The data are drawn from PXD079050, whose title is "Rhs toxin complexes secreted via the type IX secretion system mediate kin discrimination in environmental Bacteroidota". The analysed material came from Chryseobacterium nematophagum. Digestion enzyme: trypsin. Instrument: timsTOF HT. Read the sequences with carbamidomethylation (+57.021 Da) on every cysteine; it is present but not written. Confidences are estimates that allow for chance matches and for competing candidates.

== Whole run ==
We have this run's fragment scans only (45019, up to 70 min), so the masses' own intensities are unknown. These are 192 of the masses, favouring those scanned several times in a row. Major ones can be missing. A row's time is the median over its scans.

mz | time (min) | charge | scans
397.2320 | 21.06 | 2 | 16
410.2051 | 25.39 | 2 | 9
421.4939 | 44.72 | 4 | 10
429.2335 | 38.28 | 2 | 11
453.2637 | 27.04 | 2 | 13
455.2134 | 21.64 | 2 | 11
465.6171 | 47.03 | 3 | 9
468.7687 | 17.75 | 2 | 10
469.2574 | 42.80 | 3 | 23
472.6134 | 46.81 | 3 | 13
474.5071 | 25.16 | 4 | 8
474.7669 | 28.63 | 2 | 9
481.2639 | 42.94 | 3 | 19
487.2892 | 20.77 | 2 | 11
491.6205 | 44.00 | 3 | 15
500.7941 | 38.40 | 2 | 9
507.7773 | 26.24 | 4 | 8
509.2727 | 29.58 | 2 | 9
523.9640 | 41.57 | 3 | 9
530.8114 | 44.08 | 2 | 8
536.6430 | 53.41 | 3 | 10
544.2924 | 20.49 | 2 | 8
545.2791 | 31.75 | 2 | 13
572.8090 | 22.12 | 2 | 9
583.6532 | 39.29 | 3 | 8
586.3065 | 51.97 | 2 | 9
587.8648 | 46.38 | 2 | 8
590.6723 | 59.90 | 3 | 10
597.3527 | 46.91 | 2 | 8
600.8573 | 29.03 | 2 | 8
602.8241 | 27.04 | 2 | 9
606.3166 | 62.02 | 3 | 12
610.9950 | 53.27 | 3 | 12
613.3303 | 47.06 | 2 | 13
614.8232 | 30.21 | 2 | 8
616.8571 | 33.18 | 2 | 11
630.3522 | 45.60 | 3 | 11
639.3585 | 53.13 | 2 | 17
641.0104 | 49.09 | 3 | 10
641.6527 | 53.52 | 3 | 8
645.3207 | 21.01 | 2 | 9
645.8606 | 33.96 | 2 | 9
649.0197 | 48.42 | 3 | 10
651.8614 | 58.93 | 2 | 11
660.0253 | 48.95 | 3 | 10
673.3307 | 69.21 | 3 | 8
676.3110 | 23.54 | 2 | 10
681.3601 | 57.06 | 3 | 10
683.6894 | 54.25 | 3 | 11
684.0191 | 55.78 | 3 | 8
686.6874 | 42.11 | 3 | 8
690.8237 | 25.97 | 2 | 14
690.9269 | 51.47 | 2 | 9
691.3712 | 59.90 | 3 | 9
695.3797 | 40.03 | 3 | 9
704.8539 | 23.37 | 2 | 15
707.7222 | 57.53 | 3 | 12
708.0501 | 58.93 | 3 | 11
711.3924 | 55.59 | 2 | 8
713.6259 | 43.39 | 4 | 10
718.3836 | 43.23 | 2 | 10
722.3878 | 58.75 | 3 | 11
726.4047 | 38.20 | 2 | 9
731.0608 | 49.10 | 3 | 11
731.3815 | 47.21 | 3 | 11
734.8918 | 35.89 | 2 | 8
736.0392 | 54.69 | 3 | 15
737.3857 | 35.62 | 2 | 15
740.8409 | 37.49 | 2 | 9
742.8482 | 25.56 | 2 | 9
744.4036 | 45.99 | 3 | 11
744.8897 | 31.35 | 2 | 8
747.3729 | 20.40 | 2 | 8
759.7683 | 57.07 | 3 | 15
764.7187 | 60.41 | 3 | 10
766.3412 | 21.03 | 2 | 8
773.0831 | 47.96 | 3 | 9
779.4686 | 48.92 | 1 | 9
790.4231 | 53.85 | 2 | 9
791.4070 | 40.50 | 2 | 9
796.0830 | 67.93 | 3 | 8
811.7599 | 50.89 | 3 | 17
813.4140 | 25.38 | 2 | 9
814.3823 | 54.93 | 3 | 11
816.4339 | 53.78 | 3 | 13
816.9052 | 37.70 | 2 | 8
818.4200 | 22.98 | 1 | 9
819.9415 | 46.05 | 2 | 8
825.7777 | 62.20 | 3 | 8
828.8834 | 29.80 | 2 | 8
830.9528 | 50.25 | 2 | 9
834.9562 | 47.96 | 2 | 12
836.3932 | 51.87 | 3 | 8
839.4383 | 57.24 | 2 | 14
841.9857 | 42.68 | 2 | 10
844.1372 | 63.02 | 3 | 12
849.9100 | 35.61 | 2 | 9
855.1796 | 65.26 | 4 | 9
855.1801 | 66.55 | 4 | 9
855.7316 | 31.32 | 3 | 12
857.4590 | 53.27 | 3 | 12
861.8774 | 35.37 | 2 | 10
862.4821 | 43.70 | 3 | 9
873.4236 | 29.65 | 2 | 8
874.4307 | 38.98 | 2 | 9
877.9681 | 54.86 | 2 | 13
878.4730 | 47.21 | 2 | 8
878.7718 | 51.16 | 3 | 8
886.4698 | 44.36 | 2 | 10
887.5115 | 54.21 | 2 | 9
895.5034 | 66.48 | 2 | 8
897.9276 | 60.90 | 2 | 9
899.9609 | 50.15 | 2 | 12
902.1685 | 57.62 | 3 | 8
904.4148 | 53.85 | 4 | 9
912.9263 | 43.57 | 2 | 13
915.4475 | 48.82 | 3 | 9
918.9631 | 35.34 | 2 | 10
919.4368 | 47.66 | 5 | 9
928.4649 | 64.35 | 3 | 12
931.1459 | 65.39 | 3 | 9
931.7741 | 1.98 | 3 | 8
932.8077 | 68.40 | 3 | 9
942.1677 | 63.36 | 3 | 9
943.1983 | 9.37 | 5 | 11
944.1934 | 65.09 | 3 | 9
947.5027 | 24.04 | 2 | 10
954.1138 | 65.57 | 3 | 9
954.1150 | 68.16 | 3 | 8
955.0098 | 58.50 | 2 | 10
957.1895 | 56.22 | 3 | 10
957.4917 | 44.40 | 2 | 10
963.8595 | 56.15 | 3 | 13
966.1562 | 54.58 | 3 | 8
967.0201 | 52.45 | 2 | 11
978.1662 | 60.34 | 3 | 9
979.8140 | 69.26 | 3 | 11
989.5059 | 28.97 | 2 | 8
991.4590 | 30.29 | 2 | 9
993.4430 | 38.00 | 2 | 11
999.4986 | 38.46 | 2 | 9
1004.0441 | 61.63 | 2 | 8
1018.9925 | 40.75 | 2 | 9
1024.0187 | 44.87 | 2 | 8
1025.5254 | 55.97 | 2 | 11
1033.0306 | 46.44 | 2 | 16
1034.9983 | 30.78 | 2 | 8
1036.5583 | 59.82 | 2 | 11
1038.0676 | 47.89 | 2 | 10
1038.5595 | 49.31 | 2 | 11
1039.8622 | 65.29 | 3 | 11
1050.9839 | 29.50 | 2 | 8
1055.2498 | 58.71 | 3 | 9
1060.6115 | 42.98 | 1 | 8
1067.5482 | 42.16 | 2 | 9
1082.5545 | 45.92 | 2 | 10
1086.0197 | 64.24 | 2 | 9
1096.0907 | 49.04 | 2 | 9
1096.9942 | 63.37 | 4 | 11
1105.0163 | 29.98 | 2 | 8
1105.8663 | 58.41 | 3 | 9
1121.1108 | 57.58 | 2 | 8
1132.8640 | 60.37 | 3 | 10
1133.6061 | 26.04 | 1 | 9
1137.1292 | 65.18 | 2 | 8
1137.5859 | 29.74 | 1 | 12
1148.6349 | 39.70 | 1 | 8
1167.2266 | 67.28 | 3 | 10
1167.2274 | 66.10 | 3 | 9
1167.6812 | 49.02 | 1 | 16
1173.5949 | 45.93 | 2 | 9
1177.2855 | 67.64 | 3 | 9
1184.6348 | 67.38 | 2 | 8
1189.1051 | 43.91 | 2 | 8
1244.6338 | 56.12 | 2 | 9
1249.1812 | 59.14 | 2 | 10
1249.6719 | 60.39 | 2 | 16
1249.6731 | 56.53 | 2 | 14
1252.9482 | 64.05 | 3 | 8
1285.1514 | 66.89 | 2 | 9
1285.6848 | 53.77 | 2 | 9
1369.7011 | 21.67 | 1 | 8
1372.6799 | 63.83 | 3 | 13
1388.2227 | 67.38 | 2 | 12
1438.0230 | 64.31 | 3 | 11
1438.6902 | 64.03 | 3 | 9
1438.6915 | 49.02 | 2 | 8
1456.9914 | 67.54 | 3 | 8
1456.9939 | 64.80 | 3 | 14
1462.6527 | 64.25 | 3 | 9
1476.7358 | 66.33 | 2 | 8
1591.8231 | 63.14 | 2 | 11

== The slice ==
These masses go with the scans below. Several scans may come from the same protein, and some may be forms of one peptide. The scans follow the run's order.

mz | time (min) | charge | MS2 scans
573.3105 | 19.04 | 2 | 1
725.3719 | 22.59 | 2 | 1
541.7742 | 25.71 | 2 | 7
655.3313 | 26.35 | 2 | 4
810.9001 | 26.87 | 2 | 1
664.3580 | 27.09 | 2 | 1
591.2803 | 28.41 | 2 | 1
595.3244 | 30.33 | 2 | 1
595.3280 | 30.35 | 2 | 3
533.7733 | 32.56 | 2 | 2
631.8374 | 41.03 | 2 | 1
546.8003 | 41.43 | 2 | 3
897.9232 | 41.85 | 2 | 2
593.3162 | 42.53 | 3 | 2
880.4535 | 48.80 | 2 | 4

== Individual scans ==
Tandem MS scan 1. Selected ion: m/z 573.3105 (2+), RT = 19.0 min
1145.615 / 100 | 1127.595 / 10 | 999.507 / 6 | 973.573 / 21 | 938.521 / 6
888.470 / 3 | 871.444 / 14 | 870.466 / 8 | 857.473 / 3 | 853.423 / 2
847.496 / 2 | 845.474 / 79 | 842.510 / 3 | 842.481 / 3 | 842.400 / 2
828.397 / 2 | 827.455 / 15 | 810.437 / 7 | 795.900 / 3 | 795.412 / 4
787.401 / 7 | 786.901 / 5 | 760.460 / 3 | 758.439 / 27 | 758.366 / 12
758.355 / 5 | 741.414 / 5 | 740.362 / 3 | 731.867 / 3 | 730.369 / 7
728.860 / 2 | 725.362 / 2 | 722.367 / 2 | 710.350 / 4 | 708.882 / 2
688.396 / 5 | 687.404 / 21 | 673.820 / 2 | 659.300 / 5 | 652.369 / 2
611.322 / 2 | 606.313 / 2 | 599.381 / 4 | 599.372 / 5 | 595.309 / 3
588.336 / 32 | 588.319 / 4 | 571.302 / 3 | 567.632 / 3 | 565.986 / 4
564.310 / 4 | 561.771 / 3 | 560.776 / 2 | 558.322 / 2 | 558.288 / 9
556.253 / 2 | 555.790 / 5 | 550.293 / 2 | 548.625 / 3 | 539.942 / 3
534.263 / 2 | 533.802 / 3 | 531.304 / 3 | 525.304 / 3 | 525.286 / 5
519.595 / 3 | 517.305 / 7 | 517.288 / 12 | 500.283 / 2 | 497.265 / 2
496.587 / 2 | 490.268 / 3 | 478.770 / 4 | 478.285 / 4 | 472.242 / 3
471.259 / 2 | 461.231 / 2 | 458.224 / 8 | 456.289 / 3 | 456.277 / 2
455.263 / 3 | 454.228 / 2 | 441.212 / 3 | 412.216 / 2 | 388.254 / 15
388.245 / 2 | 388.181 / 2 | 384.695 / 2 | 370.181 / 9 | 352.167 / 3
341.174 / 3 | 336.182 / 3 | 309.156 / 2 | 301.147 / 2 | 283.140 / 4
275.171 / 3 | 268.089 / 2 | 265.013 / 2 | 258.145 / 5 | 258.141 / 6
Possible sequences: {"GDKSAVAEIQK": 0.99}
Labelled peaks:
258.145 → y2-NH3
275.171 → y2
283.140 → b3-H2O
301.147 → b3
388.181 → b4
388.254 → y3
441.212 → b5-H2O
478.285 → y9-H2O 2+
478.770 → y9-NH3 2+
517.305 → y4
558.288 → b6
564.310 → parent-H2O 2+
571.302 → y5-NH3
588.336 → y5
611.322 → b7-H2O
687.404 → y6
730.369 → a8
740.362 → b8-H2O
741.414 → y7-NH3
758.366 → b8
758.439 → y7
827.455 → y8-H2O
845.474 → y8
871.444 → b9
973.573 → y9
999.507 → b10
1145.615 → parent

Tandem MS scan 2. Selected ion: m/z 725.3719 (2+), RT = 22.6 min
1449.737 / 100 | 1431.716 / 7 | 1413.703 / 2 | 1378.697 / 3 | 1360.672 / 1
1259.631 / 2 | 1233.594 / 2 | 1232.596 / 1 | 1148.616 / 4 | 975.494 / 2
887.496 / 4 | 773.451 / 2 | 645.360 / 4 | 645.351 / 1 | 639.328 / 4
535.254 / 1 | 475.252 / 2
Possible sequences: {"ATENFNKGLAADAK": 0.99}
Labelled peaks:
475.252 → y5
639.328 → y12 2+
645.360 → y7
773.451 → y8
887.496 → y9
975.494 → b9
1148.616 → y11
1232.596 → b12
1259.631 → y12-H2O
1360.672 → y13-H2O
1378.697 → y13
1449.737 → parent

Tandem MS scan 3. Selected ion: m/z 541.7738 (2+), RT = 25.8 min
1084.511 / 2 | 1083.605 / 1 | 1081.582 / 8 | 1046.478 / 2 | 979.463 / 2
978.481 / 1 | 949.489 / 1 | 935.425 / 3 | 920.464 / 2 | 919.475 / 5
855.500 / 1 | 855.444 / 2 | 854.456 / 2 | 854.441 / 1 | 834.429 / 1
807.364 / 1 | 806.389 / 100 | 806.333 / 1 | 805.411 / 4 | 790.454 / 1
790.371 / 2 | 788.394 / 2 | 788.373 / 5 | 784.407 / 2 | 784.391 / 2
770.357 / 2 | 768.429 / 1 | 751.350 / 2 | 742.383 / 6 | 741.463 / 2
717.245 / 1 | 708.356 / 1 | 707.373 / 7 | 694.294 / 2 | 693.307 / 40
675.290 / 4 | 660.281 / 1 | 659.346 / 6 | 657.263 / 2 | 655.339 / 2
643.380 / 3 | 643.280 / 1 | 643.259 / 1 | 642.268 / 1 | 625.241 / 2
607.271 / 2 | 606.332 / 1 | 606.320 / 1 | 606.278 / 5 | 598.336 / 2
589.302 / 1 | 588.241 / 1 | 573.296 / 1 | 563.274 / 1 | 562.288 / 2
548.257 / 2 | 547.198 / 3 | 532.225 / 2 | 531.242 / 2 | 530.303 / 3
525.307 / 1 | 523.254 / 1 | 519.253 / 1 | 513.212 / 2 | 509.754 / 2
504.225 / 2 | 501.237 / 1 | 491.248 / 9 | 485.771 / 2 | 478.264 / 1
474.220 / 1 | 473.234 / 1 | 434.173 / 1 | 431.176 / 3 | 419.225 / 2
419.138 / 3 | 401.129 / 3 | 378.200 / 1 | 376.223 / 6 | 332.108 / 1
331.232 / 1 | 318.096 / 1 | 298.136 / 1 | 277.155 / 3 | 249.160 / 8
Possible sequences: {"NNFTQM[+15.9949]IAK": 0.90}
Labelled peaks:
331.232 → y3
478.264 → y4
588.241 → b5-NH3
589.302 → y5-NH3
707.373 → y6
854.441 → y7

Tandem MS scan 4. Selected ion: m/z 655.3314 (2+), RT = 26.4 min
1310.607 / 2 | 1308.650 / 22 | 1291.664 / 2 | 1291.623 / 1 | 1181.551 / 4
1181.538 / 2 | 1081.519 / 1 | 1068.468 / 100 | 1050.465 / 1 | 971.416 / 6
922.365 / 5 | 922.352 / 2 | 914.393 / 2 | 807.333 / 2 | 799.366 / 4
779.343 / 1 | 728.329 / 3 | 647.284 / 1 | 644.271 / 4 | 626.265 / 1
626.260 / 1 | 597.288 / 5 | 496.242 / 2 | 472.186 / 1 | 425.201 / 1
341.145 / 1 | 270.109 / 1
Possible sequences: {"KIPGDAMTAYDK": 0.99}
Labelled peaks:
270.109 → PGD internal
341.145 → PGDA internal
425.201 → y3
472.186 → PGDAM internal
496.242 → y4
597.288 → y5
728.329 → y6
799.366 → y7
914.393 → y8
971.416 → y9
1050.465 → y10-H2O
1068.468 → y10
1181.551 → y11

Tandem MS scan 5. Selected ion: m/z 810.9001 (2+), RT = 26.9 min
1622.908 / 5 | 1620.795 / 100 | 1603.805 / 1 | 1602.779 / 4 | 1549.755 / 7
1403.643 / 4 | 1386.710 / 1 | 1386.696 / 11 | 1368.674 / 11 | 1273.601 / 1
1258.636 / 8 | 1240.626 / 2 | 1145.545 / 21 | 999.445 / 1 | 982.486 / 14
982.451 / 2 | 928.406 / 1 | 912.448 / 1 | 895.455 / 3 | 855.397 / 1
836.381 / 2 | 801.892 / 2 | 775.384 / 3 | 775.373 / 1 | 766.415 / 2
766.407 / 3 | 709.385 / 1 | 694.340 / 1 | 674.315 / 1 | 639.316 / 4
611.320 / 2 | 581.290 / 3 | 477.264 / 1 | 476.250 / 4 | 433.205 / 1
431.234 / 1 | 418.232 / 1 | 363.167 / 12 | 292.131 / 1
Possible sequences: {"AYQLYSEGKYAEAK": 0.99}
Labelled peaks:
292.131 → YQ internal
363.167 → b3
418.232 → y4
476.250 → b4
581.290 → y5
611.320 → a5
639.316 → b5
709.385 → y6
766.407 → y7
775.384 → y13 2+
801.892 → parent-H2O 2+
855.397 → b7
895.455 → y8
982.486 → y9
1145.545 → y10
1240.626 → y11-H2O
1258.636 → y11
1368.674 → y12-H2O
1386.696 → y12
1403.643 → b12
1549.755 → y13
1620.795 → parent

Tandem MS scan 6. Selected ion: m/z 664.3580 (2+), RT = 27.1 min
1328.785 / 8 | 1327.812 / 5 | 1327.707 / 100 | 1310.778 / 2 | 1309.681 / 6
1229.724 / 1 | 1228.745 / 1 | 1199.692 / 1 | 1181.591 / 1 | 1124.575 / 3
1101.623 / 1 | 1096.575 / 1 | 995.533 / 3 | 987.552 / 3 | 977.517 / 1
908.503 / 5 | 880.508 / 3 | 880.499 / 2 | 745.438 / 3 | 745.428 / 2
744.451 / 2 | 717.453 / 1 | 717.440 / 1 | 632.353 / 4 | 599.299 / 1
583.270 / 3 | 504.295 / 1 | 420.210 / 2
Possible sequences: {"LRAYQLYSEGK": 0.99}
Labelled peaks:
420.210 → y4
504.295 → b4
583.270 → y5
599.299 → y10-NH3 2+
632.353 → b5
717.440 → a6
745.438 → b6
880.508 → a7
908.503 → b7
977.517 → b8-H2O
995.533 → b8
1096.575 → a9
1124.575 → b9
1181.591 → b10
1327.707 → parent

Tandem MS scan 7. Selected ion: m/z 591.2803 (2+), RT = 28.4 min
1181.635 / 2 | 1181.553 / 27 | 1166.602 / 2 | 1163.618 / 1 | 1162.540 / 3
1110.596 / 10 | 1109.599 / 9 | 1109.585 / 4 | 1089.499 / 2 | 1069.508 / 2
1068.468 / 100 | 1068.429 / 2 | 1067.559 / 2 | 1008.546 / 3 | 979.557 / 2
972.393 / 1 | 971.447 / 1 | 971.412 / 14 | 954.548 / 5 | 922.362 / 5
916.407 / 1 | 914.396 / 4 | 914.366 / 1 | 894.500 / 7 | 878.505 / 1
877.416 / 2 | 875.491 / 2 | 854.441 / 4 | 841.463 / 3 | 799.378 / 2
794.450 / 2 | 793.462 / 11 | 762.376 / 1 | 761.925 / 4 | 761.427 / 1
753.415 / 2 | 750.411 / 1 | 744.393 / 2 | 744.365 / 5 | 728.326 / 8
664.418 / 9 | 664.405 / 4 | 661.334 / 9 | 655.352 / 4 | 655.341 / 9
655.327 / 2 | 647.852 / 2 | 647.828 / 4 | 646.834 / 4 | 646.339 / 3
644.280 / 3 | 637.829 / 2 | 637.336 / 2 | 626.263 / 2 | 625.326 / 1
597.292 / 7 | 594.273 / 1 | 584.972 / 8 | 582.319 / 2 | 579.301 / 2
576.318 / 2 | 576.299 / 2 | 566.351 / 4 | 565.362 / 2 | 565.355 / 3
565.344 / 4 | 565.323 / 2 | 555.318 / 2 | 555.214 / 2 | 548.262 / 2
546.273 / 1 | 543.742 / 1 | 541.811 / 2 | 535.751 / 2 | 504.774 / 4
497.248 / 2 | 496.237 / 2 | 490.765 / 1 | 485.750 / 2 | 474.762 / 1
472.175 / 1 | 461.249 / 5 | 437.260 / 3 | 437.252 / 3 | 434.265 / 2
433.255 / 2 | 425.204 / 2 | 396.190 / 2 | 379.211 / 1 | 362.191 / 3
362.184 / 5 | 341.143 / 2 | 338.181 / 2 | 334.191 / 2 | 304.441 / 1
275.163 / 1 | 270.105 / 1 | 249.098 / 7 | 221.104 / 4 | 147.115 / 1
Compared with scan 4, the neutral mass is about 128.10 Da lighter. The peaks in common include scan 4's y3, y4, y5, y6, y7, y8, y9 and y10.
Possible sequences: {"IPGDAMTAYDK": 0.99}
Labelled peaks:
147.115 → y1
341.143 → PGDA internal
425.204 → y3
496.237 → y4
597.292 → y5
728.326 → y6
799.378 → y7
914.396 → y8
971.412 → y9
1068.468 → y10
1181.553 → parent

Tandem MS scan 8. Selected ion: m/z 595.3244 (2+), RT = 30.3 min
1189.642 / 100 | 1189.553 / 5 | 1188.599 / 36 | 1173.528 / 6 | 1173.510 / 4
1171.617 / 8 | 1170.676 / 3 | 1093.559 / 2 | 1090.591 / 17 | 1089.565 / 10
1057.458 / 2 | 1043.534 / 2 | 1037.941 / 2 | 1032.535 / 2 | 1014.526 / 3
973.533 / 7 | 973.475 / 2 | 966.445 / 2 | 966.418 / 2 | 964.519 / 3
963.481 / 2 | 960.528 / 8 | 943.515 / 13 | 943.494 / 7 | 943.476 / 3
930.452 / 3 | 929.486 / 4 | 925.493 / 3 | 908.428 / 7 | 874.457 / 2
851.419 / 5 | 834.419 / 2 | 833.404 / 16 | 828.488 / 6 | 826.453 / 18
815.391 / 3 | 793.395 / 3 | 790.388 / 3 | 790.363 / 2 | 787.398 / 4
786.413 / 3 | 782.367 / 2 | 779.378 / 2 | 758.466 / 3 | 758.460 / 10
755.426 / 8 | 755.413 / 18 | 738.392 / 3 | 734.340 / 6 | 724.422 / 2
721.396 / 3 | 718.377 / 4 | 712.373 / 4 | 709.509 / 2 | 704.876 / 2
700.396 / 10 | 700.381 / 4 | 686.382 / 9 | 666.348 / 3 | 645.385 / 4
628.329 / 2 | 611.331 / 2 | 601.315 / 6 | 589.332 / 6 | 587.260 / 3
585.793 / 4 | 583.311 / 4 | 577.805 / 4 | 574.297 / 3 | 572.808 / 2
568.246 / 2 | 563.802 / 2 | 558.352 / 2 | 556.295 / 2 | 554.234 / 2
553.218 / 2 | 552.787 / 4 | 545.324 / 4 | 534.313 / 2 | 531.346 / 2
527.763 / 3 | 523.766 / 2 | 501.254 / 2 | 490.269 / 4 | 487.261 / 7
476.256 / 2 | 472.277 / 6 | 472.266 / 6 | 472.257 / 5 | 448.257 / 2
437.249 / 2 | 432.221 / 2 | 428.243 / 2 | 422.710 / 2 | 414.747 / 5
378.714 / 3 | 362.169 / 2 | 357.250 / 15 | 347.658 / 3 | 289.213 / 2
Possible sequences: {"VFDKVEDPIK": 0.99}
Labelled peaks:
357.250 → y3
362.169 → b3
414.747 → y7 2+
472.257 → y8 2+
472.277 → y4
490.269 → b4
583.311 → y5-H2O
589.332 → b5
601.315 → y5
700.381 → y6
718.377 → b6
815.391 → b7-H2O
828.488 → y7
833.404 → b7
925.493 → y8-H2O
930.452 → b8
943.515 → y8
1043.534 → b9
1090.591 → y9
1189.642 → parent

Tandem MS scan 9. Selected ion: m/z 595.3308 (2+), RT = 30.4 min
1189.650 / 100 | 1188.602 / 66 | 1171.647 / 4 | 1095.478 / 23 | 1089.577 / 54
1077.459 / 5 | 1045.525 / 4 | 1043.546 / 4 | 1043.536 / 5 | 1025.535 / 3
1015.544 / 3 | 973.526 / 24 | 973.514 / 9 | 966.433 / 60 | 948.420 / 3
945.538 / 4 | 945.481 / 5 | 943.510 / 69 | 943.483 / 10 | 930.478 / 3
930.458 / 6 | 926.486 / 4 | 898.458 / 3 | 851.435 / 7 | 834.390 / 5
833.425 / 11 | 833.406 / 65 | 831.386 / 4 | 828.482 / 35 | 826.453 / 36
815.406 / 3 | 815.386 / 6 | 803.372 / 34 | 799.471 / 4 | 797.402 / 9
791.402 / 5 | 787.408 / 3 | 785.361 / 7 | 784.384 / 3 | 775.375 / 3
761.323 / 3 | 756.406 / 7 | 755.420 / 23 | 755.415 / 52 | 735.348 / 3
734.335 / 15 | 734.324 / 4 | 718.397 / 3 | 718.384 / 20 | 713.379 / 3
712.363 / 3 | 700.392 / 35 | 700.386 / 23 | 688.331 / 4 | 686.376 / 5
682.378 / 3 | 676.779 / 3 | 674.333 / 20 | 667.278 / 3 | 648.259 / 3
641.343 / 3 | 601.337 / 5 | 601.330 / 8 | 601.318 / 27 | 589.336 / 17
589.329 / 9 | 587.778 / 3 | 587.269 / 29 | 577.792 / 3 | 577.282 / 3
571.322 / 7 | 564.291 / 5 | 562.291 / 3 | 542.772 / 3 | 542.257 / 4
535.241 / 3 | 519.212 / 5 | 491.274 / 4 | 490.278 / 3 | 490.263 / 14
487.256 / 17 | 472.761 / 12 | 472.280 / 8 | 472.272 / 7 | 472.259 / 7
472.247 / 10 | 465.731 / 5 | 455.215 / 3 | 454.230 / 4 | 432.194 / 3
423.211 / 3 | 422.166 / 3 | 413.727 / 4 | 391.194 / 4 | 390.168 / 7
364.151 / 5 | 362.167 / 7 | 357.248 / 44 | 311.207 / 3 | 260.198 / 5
The same precursor as scan 8 and at about the same time. Recurring here: that scan's b9, y3, y4, y5, y6, y7, y8 and y8 2+.
Possible sequences: {"VFDKVEDPIK": 0.99}
Labelled peaks:
260.198 → y2
357.248 → y3
362.167 → b3
391.194 → FDK internal
455.215 → EDPI internal
465.731 → b8 2+
472.259 → y8 2+
472.280 → y4
490.263 → b4
571.322 → b5-H2O
589.336 → b5
601.318 → y5
682.378 → y6-H2O
700.386 → y6
718.384 → b6
815.386 → b7-H2O
828.482 → y7
833.406 → b7
926.486 → y8-NH3
930.458 → b8
943.510 → y8
1015.544 → a9
1025.535 → b9-H2O
1043.536 → b9
1189.650 → parent

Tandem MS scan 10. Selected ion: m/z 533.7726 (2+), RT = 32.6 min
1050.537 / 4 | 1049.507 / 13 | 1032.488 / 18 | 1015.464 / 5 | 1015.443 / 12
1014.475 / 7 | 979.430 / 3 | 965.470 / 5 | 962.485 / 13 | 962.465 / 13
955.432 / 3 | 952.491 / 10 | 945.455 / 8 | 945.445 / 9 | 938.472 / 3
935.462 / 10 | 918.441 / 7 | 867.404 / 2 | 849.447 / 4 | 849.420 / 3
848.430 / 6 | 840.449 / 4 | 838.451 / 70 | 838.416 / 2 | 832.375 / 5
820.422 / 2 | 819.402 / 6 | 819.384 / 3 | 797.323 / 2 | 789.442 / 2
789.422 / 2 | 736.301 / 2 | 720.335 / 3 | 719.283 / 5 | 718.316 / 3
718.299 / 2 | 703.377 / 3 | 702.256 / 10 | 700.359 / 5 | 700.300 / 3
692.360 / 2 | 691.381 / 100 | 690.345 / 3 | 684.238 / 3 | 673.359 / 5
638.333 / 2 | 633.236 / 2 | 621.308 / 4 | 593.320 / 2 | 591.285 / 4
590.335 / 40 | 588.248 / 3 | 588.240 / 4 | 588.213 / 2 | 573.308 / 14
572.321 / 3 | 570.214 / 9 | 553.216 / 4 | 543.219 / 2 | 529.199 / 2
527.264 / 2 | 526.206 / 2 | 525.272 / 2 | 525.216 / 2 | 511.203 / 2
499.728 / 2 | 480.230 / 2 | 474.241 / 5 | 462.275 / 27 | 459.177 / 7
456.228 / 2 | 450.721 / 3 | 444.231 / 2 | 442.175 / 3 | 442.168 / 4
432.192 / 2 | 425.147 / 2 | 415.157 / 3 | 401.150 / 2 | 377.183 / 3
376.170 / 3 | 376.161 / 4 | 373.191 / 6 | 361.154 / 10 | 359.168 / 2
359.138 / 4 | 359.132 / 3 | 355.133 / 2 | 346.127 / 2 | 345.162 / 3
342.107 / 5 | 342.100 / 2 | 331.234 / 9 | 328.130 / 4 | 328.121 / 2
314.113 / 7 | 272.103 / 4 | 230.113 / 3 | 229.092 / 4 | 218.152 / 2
Against scan 3, this peptide measures about 16.00 Da lighter. The peaks in common include scan 3's y3. Shifted by that mass: that scan's y6 to 691.381, y7 to 838.451.
Possible sequences: {"NNFTQMIAK": 0.99}
Labelled peaks:
218.152 → y2
229.092 → b2
230.113 → TQ internal
331.234 → y3
359.132 → b3-NH3
361.154 → TQM internal
373.191 → QMI internal
376.161 → b3
377.183 → FTQ internal
462.275 → y4
474.241 → TQMI internal
573.308 → y5-NH3
588.240 → b5-NH3
590.335 → y5
691.381 → y6
718.299 → b6-H2O
719.283 → b6-NH3
736.301 → b6
832.375 → b7-NH3
838.451 → y7
935.462 → y8-NH3
952.491 → y8

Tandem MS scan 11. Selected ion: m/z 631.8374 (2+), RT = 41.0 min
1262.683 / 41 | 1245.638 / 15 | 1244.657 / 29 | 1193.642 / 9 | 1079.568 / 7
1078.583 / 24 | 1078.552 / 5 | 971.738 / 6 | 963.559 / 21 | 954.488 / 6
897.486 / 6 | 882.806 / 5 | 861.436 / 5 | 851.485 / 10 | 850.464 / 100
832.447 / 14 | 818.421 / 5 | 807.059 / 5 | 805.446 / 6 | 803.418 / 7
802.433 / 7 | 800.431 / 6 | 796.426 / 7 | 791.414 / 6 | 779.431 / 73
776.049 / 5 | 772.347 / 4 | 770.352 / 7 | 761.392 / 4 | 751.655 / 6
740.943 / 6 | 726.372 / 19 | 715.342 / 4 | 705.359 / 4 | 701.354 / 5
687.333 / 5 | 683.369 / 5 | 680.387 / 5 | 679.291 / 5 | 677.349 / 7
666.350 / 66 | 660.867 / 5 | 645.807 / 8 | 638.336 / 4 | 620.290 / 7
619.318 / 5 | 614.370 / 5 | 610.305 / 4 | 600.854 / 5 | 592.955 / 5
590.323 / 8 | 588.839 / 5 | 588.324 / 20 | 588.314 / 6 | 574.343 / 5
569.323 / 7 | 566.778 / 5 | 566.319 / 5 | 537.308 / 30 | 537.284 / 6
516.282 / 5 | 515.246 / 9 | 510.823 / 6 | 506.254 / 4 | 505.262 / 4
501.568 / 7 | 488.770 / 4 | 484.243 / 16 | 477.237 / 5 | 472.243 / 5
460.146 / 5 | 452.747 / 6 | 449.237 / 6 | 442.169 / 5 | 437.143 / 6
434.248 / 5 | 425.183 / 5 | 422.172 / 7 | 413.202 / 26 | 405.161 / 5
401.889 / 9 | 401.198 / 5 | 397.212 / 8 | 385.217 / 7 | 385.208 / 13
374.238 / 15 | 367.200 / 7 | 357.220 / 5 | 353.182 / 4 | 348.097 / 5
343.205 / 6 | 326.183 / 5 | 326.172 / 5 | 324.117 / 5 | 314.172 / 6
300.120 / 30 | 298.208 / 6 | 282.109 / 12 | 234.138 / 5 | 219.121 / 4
Possible sequences: {"SPDLAIEYLNK": 0.99}
Labelled peaks:
282.109 → b3-H2O
300.120 → b3
314.172 → AIE internal
326.172 → PDL internal
357.220 → y3-NH3
374.238 → y3
385.208 → a4
397.212 → PDLA internal
413.202 → b4
477.237 → AIEY internal
484.243 → b5
537.308 → y4
588.314 → y10 2+
666.350 → y5
726.372 → b7
779.431 → y6
832.447 → y7-H2O
850.464 → y7
963.559 → y8
1078.583 → y9

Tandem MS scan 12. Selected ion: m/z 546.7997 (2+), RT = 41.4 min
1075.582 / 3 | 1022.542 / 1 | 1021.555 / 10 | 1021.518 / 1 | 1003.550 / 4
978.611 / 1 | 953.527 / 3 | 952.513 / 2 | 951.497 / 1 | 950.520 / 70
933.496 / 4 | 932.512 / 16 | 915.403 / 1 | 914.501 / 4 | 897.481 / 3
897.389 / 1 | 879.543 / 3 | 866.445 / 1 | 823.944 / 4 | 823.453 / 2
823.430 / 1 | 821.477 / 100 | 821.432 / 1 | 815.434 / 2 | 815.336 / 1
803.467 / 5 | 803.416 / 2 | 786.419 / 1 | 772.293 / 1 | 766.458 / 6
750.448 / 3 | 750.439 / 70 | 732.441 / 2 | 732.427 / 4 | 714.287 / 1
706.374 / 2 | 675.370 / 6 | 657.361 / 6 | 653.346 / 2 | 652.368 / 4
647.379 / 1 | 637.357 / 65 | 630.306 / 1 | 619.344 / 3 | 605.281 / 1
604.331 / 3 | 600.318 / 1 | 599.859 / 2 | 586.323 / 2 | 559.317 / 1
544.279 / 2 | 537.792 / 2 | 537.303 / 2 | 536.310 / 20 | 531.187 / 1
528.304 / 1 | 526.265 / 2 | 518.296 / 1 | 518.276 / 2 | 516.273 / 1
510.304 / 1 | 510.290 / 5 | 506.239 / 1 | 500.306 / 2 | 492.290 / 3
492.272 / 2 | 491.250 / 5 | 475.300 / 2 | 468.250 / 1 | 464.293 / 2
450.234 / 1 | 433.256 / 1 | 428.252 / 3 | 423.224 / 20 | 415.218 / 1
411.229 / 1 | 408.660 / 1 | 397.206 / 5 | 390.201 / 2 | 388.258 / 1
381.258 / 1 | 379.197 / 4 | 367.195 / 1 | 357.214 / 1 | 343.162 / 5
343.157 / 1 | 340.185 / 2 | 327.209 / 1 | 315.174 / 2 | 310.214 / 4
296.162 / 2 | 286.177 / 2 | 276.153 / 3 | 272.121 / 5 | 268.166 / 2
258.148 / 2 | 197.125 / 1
Possible sequences: {"AAEALTLFEK": 0.99}
Labelled peaks:
258.148 → y2-H2O
268.166 → ALT-H2O internal
272.121 → b3
276.153 → y2
286.177 → ALT internal
343.162 → b4
390.201 → LFE internal
415.218 → EALT internal
423.224 → y3
491.250 → TLFE internal
518.296 → y4-H2O
536.310 → y4
537.792 → parent-H2O 2+
619.344 → y5-H2O
637.357 → y5
652.368 → b7-H2O
732.427 → y6-H2O
750.439 → y6
803.467 → y7-H2O
821.477 → y7
932.512 → y8-H2O
933.496 → y8-NH3
950.520 → y8
1003.550 → y9-H2O
1021.555 → y9

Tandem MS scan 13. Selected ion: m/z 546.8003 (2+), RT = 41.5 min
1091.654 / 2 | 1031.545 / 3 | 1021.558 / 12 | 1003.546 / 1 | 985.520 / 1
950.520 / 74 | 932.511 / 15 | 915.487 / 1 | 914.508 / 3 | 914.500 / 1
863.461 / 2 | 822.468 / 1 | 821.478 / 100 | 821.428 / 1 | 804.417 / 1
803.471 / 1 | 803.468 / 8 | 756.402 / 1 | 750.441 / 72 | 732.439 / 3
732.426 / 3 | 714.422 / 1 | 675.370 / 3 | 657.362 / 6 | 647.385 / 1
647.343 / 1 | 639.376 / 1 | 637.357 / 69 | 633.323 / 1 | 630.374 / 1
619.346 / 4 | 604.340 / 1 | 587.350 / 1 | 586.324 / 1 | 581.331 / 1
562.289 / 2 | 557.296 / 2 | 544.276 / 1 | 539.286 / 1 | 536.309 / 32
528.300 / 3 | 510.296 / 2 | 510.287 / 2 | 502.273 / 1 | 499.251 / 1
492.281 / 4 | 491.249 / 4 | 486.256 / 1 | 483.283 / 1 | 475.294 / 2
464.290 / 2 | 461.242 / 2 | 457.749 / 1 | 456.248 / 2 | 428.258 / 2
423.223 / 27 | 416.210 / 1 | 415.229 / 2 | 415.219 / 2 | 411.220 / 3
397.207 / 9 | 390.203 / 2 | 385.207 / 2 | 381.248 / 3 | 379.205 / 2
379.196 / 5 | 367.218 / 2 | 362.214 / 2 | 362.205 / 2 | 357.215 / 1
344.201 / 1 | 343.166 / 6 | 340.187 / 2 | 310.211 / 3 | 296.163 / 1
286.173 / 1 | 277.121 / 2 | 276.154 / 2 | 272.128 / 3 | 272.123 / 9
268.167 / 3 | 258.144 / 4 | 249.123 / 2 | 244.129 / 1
The same precursor as scan 12 and at about the same time. Recurring here: that scan's y2, y3, y4, y5, y6, y7, y8 and y9.
Possible sequences: {"AAEALTLFEK": 0.99}
Labelled peaks:
244.129 → a3
249.123 → FE-CO internal
258.144 → y2-H2O
272.123 → b3
276.154 → y2
277.121 → FE internal
343.166 → b4
362.205 → TLF internal
385.207 → AEAL internal
390.203 → LFE internal
415.219 → EALT internal
423.223 → y3
456.248 → b5
475.294 → LTLF internal
491.249 → TLFE internal
502.273 → y9-H2O 2+
536.309 → y4
539.286 → b6-H2O
557.296 → b6
619.346 → y5-H2O
637.357 → y5
732.426 → y6-H2O
750.441 → y6
803.468 → y7-H2O
821.478 → y7
932.511 → y8-H2O
950.520 → y8
1003.546 → y9-H2O
1021.558 → y9

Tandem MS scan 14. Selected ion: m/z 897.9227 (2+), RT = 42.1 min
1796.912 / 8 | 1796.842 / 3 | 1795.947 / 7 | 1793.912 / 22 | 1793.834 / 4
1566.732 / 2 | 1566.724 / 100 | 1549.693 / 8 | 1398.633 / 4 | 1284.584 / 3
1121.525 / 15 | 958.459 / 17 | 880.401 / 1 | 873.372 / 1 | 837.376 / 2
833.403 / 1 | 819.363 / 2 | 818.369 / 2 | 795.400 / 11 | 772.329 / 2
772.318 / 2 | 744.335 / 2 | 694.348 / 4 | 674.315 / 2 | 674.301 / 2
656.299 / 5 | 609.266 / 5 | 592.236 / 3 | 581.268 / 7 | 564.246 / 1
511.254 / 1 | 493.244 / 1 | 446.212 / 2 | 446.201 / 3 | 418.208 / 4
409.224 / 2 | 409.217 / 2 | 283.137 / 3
Possible sequences: {"EVPANYYYTLGDAYR": 0.99}
Labelled peaks:
409.217 → y3
446.201 → PANY internal
493.244 → b5-H2O
511.254 → b5
564.246 → y5-NH3
581.268 → y5
609.266 → PANYY internal
656.299 → b6-H2O
674.315 → b6
694.348 → y6
772.329 → PANYYY internal
795.400 → y7
819.363 → b7-H2O
833.403 → y14 2+
837.376 → b7
958.459 → y8
1121.525 → y9
1284.584 → y10
1398.633 → y11
1549.693 → y13-NH3
1566.724 → y13

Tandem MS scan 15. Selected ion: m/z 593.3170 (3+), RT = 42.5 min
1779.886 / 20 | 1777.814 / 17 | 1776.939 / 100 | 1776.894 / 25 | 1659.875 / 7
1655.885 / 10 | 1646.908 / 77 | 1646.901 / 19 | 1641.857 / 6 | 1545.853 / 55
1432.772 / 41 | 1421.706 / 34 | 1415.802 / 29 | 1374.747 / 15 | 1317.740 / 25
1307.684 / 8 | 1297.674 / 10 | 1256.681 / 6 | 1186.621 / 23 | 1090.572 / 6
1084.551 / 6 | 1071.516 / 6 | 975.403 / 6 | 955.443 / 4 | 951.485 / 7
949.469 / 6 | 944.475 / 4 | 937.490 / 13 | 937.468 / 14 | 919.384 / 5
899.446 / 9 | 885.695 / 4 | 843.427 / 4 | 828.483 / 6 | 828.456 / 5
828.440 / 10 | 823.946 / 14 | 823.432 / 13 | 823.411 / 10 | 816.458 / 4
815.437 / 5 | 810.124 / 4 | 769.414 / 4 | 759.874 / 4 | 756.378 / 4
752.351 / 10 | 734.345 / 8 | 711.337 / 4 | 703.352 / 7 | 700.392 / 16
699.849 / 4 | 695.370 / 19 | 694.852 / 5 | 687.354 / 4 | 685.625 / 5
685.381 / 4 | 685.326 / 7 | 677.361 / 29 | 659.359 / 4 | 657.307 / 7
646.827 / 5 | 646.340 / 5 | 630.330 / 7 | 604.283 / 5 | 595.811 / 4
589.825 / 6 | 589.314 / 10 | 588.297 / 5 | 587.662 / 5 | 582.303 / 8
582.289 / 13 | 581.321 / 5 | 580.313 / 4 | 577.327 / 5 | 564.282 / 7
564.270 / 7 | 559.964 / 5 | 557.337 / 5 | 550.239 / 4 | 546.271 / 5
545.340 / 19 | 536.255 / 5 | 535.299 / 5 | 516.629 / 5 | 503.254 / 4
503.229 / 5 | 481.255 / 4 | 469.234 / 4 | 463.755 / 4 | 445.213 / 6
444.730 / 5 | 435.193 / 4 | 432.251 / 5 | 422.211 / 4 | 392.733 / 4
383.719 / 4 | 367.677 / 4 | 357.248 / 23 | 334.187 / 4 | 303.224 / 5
Compared with scan 9, this peptide measures about 588.28 Da heavier. The peaks in common include that scan's y3, y6 and y7. Shifted by that mass, divided by the ion's charge: that scan's b7 to 1421.706 (b12 here), b8 2+ to 759.874 (b13 2+ here).
Possible sequences: {"MTLDKVFDKVEDPIK": 0.99}
Labelled peaks:
357.248 → y3
580.313 → b10-H2O 2+
589.314 → b10 2+
700.392 → y6
759.874 → b13 2+
815.437 → y14-NH3 2+
823.946 → y14 2+
828.483 → y7
1090.572 → y9
1317.740 → y11
1421.706 → b12
1432.772 → y12
1545.853 → y13
1646.901 → y14

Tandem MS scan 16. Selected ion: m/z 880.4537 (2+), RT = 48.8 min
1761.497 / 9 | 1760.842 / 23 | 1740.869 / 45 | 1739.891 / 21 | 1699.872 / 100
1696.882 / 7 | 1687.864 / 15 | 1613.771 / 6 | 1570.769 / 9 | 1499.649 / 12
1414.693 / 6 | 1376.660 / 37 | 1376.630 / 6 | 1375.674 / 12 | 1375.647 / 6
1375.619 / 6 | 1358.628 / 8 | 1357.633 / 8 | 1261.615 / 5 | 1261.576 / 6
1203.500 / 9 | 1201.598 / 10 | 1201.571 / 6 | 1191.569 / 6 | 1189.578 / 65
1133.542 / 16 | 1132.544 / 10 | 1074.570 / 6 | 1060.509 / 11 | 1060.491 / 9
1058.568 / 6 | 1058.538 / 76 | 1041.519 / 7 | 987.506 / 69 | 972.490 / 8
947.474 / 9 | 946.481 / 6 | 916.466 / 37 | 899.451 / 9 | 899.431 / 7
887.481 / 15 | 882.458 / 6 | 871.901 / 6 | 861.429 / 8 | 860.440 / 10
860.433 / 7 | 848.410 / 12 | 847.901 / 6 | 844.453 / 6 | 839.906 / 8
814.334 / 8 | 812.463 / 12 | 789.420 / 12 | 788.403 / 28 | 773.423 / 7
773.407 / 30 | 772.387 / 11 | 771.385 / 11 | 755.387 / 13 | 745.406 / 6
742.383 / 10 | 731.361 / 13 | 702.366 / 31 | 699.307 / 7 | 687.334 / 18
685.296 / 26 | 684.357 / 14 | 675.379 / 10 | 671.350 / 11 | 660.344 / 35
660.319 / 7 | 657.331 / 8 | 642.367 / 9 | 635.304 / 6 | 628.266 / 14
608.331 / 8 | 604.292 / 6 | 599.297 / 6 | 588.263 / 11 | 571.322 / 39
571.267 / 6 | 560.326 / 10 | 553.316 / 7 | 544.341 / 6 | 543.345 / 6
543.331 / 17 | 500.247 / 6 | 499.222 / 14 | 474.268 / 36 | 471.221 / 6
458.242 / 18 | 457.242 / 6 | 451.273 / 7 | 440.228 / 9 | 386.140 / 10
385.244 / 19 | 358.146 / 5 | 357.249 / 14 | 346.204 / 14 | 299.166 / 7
Possible sequences: {"IGTLWMAAQQWQQAK": 0.99}
Labelled peaks:
346.204 → y3
357.249 → a4
385.244 → b4
457.242 → y4-NH3
458.242 → GTLW internal
474.268 → y4
543.331 → a5
553.316 → b5-H2O
571.322 → b5
660.344 → y5
684.357 → b6-H2O
702.366 → b6
745.406 → a7
755.387 → b7-H2O
771.385 → y6-NH3
773.407 → b7
788.403 → y6
844.453 → b8
899.431 → y7-NH3
916.466 → y7
972.490 → b9
987.506 → y8
1041.519 → y9-NH3
1058.538 → y9
1189.578 → y10
1358.628 → y11-NH3
1375.647 → y11
1414.693 → b12
1613.771 → b14

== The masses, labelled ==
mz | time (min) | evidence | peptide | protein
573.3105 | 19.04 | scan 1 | GDKSAVAEIQK | Tetratricopeptide repeat protein (A0A3M7L824)
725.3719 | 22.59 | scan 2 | ATENFNKGLAADAK | Tetratricopeptide repeat protein (A0A3M7L824)
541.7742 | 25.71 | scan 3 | NNFTQM[+15.9949]IAK | Tetratricopeptide repeat protein (A0A3M7L824)
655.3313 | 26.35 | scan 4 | KIPGDAMTAYDK | Tetratricopeptide repeat protein (A0A3M7L824)
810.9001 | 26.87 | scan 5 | AYQLYSEGKYAEAK | Tetratricopeptide repeat protein (A0A3M7L824)
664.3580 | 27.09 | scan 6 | LRAYQLYSEGK | Tetratricopeptide repeat protein (A0A3M7L824)
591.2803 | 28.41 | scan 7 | IPGDAMTAYDK | Tetratricopeptide repeat protein (A0A3M7L824)
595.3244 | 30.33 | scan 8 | VFDKVEDPIK | Tetratricopeptide repeat protein (A0A3M7L824)
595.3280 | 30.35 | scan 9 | VFDKVEDPIK | Tetratricopeptide repeat protein (A0A3M7L824)
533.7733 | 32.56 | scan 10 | NNFTQMIAK | Tetratricopeptide repeat protein (A0A3M7L824)
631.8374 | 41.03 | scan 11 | SPDLAIEYLNK | Tetratricopeptide repeat protein (A0A3M7L824)
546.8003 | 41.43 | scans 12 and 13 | AAEALTLFEK | Tetratricopeptide repeat protein (A0A3M7L824)
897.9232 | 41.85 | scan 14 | EVPANYYYTLGDAYR | Tetratricopeptide repeat protein (A0A3M7L824)
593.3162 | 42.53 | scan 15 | MTLDKVFDKVEDPIK | Tetratricopeptide repeat protein (A0A3M7L824)
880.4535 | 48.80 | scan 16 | IGTLWMAAQQWQQAK | Tetratricopeptide repeat protein (A0A3M7L824)

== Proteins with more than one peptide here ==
- Scans 1, 2, 3, 4, 5, 6, 7, 8, 9, 10, 11, 12, 13, 14, 15 and 16: 13 peptides of Tetratricopeptide repeat protein (D1632_17585, A0A3M7L824). These scans cover residues 47-55, 80-93, 109-119, 135-144, 147-157, 166-180, 183-194, 209-223, 292-306 and 309-324 of its 549 residues.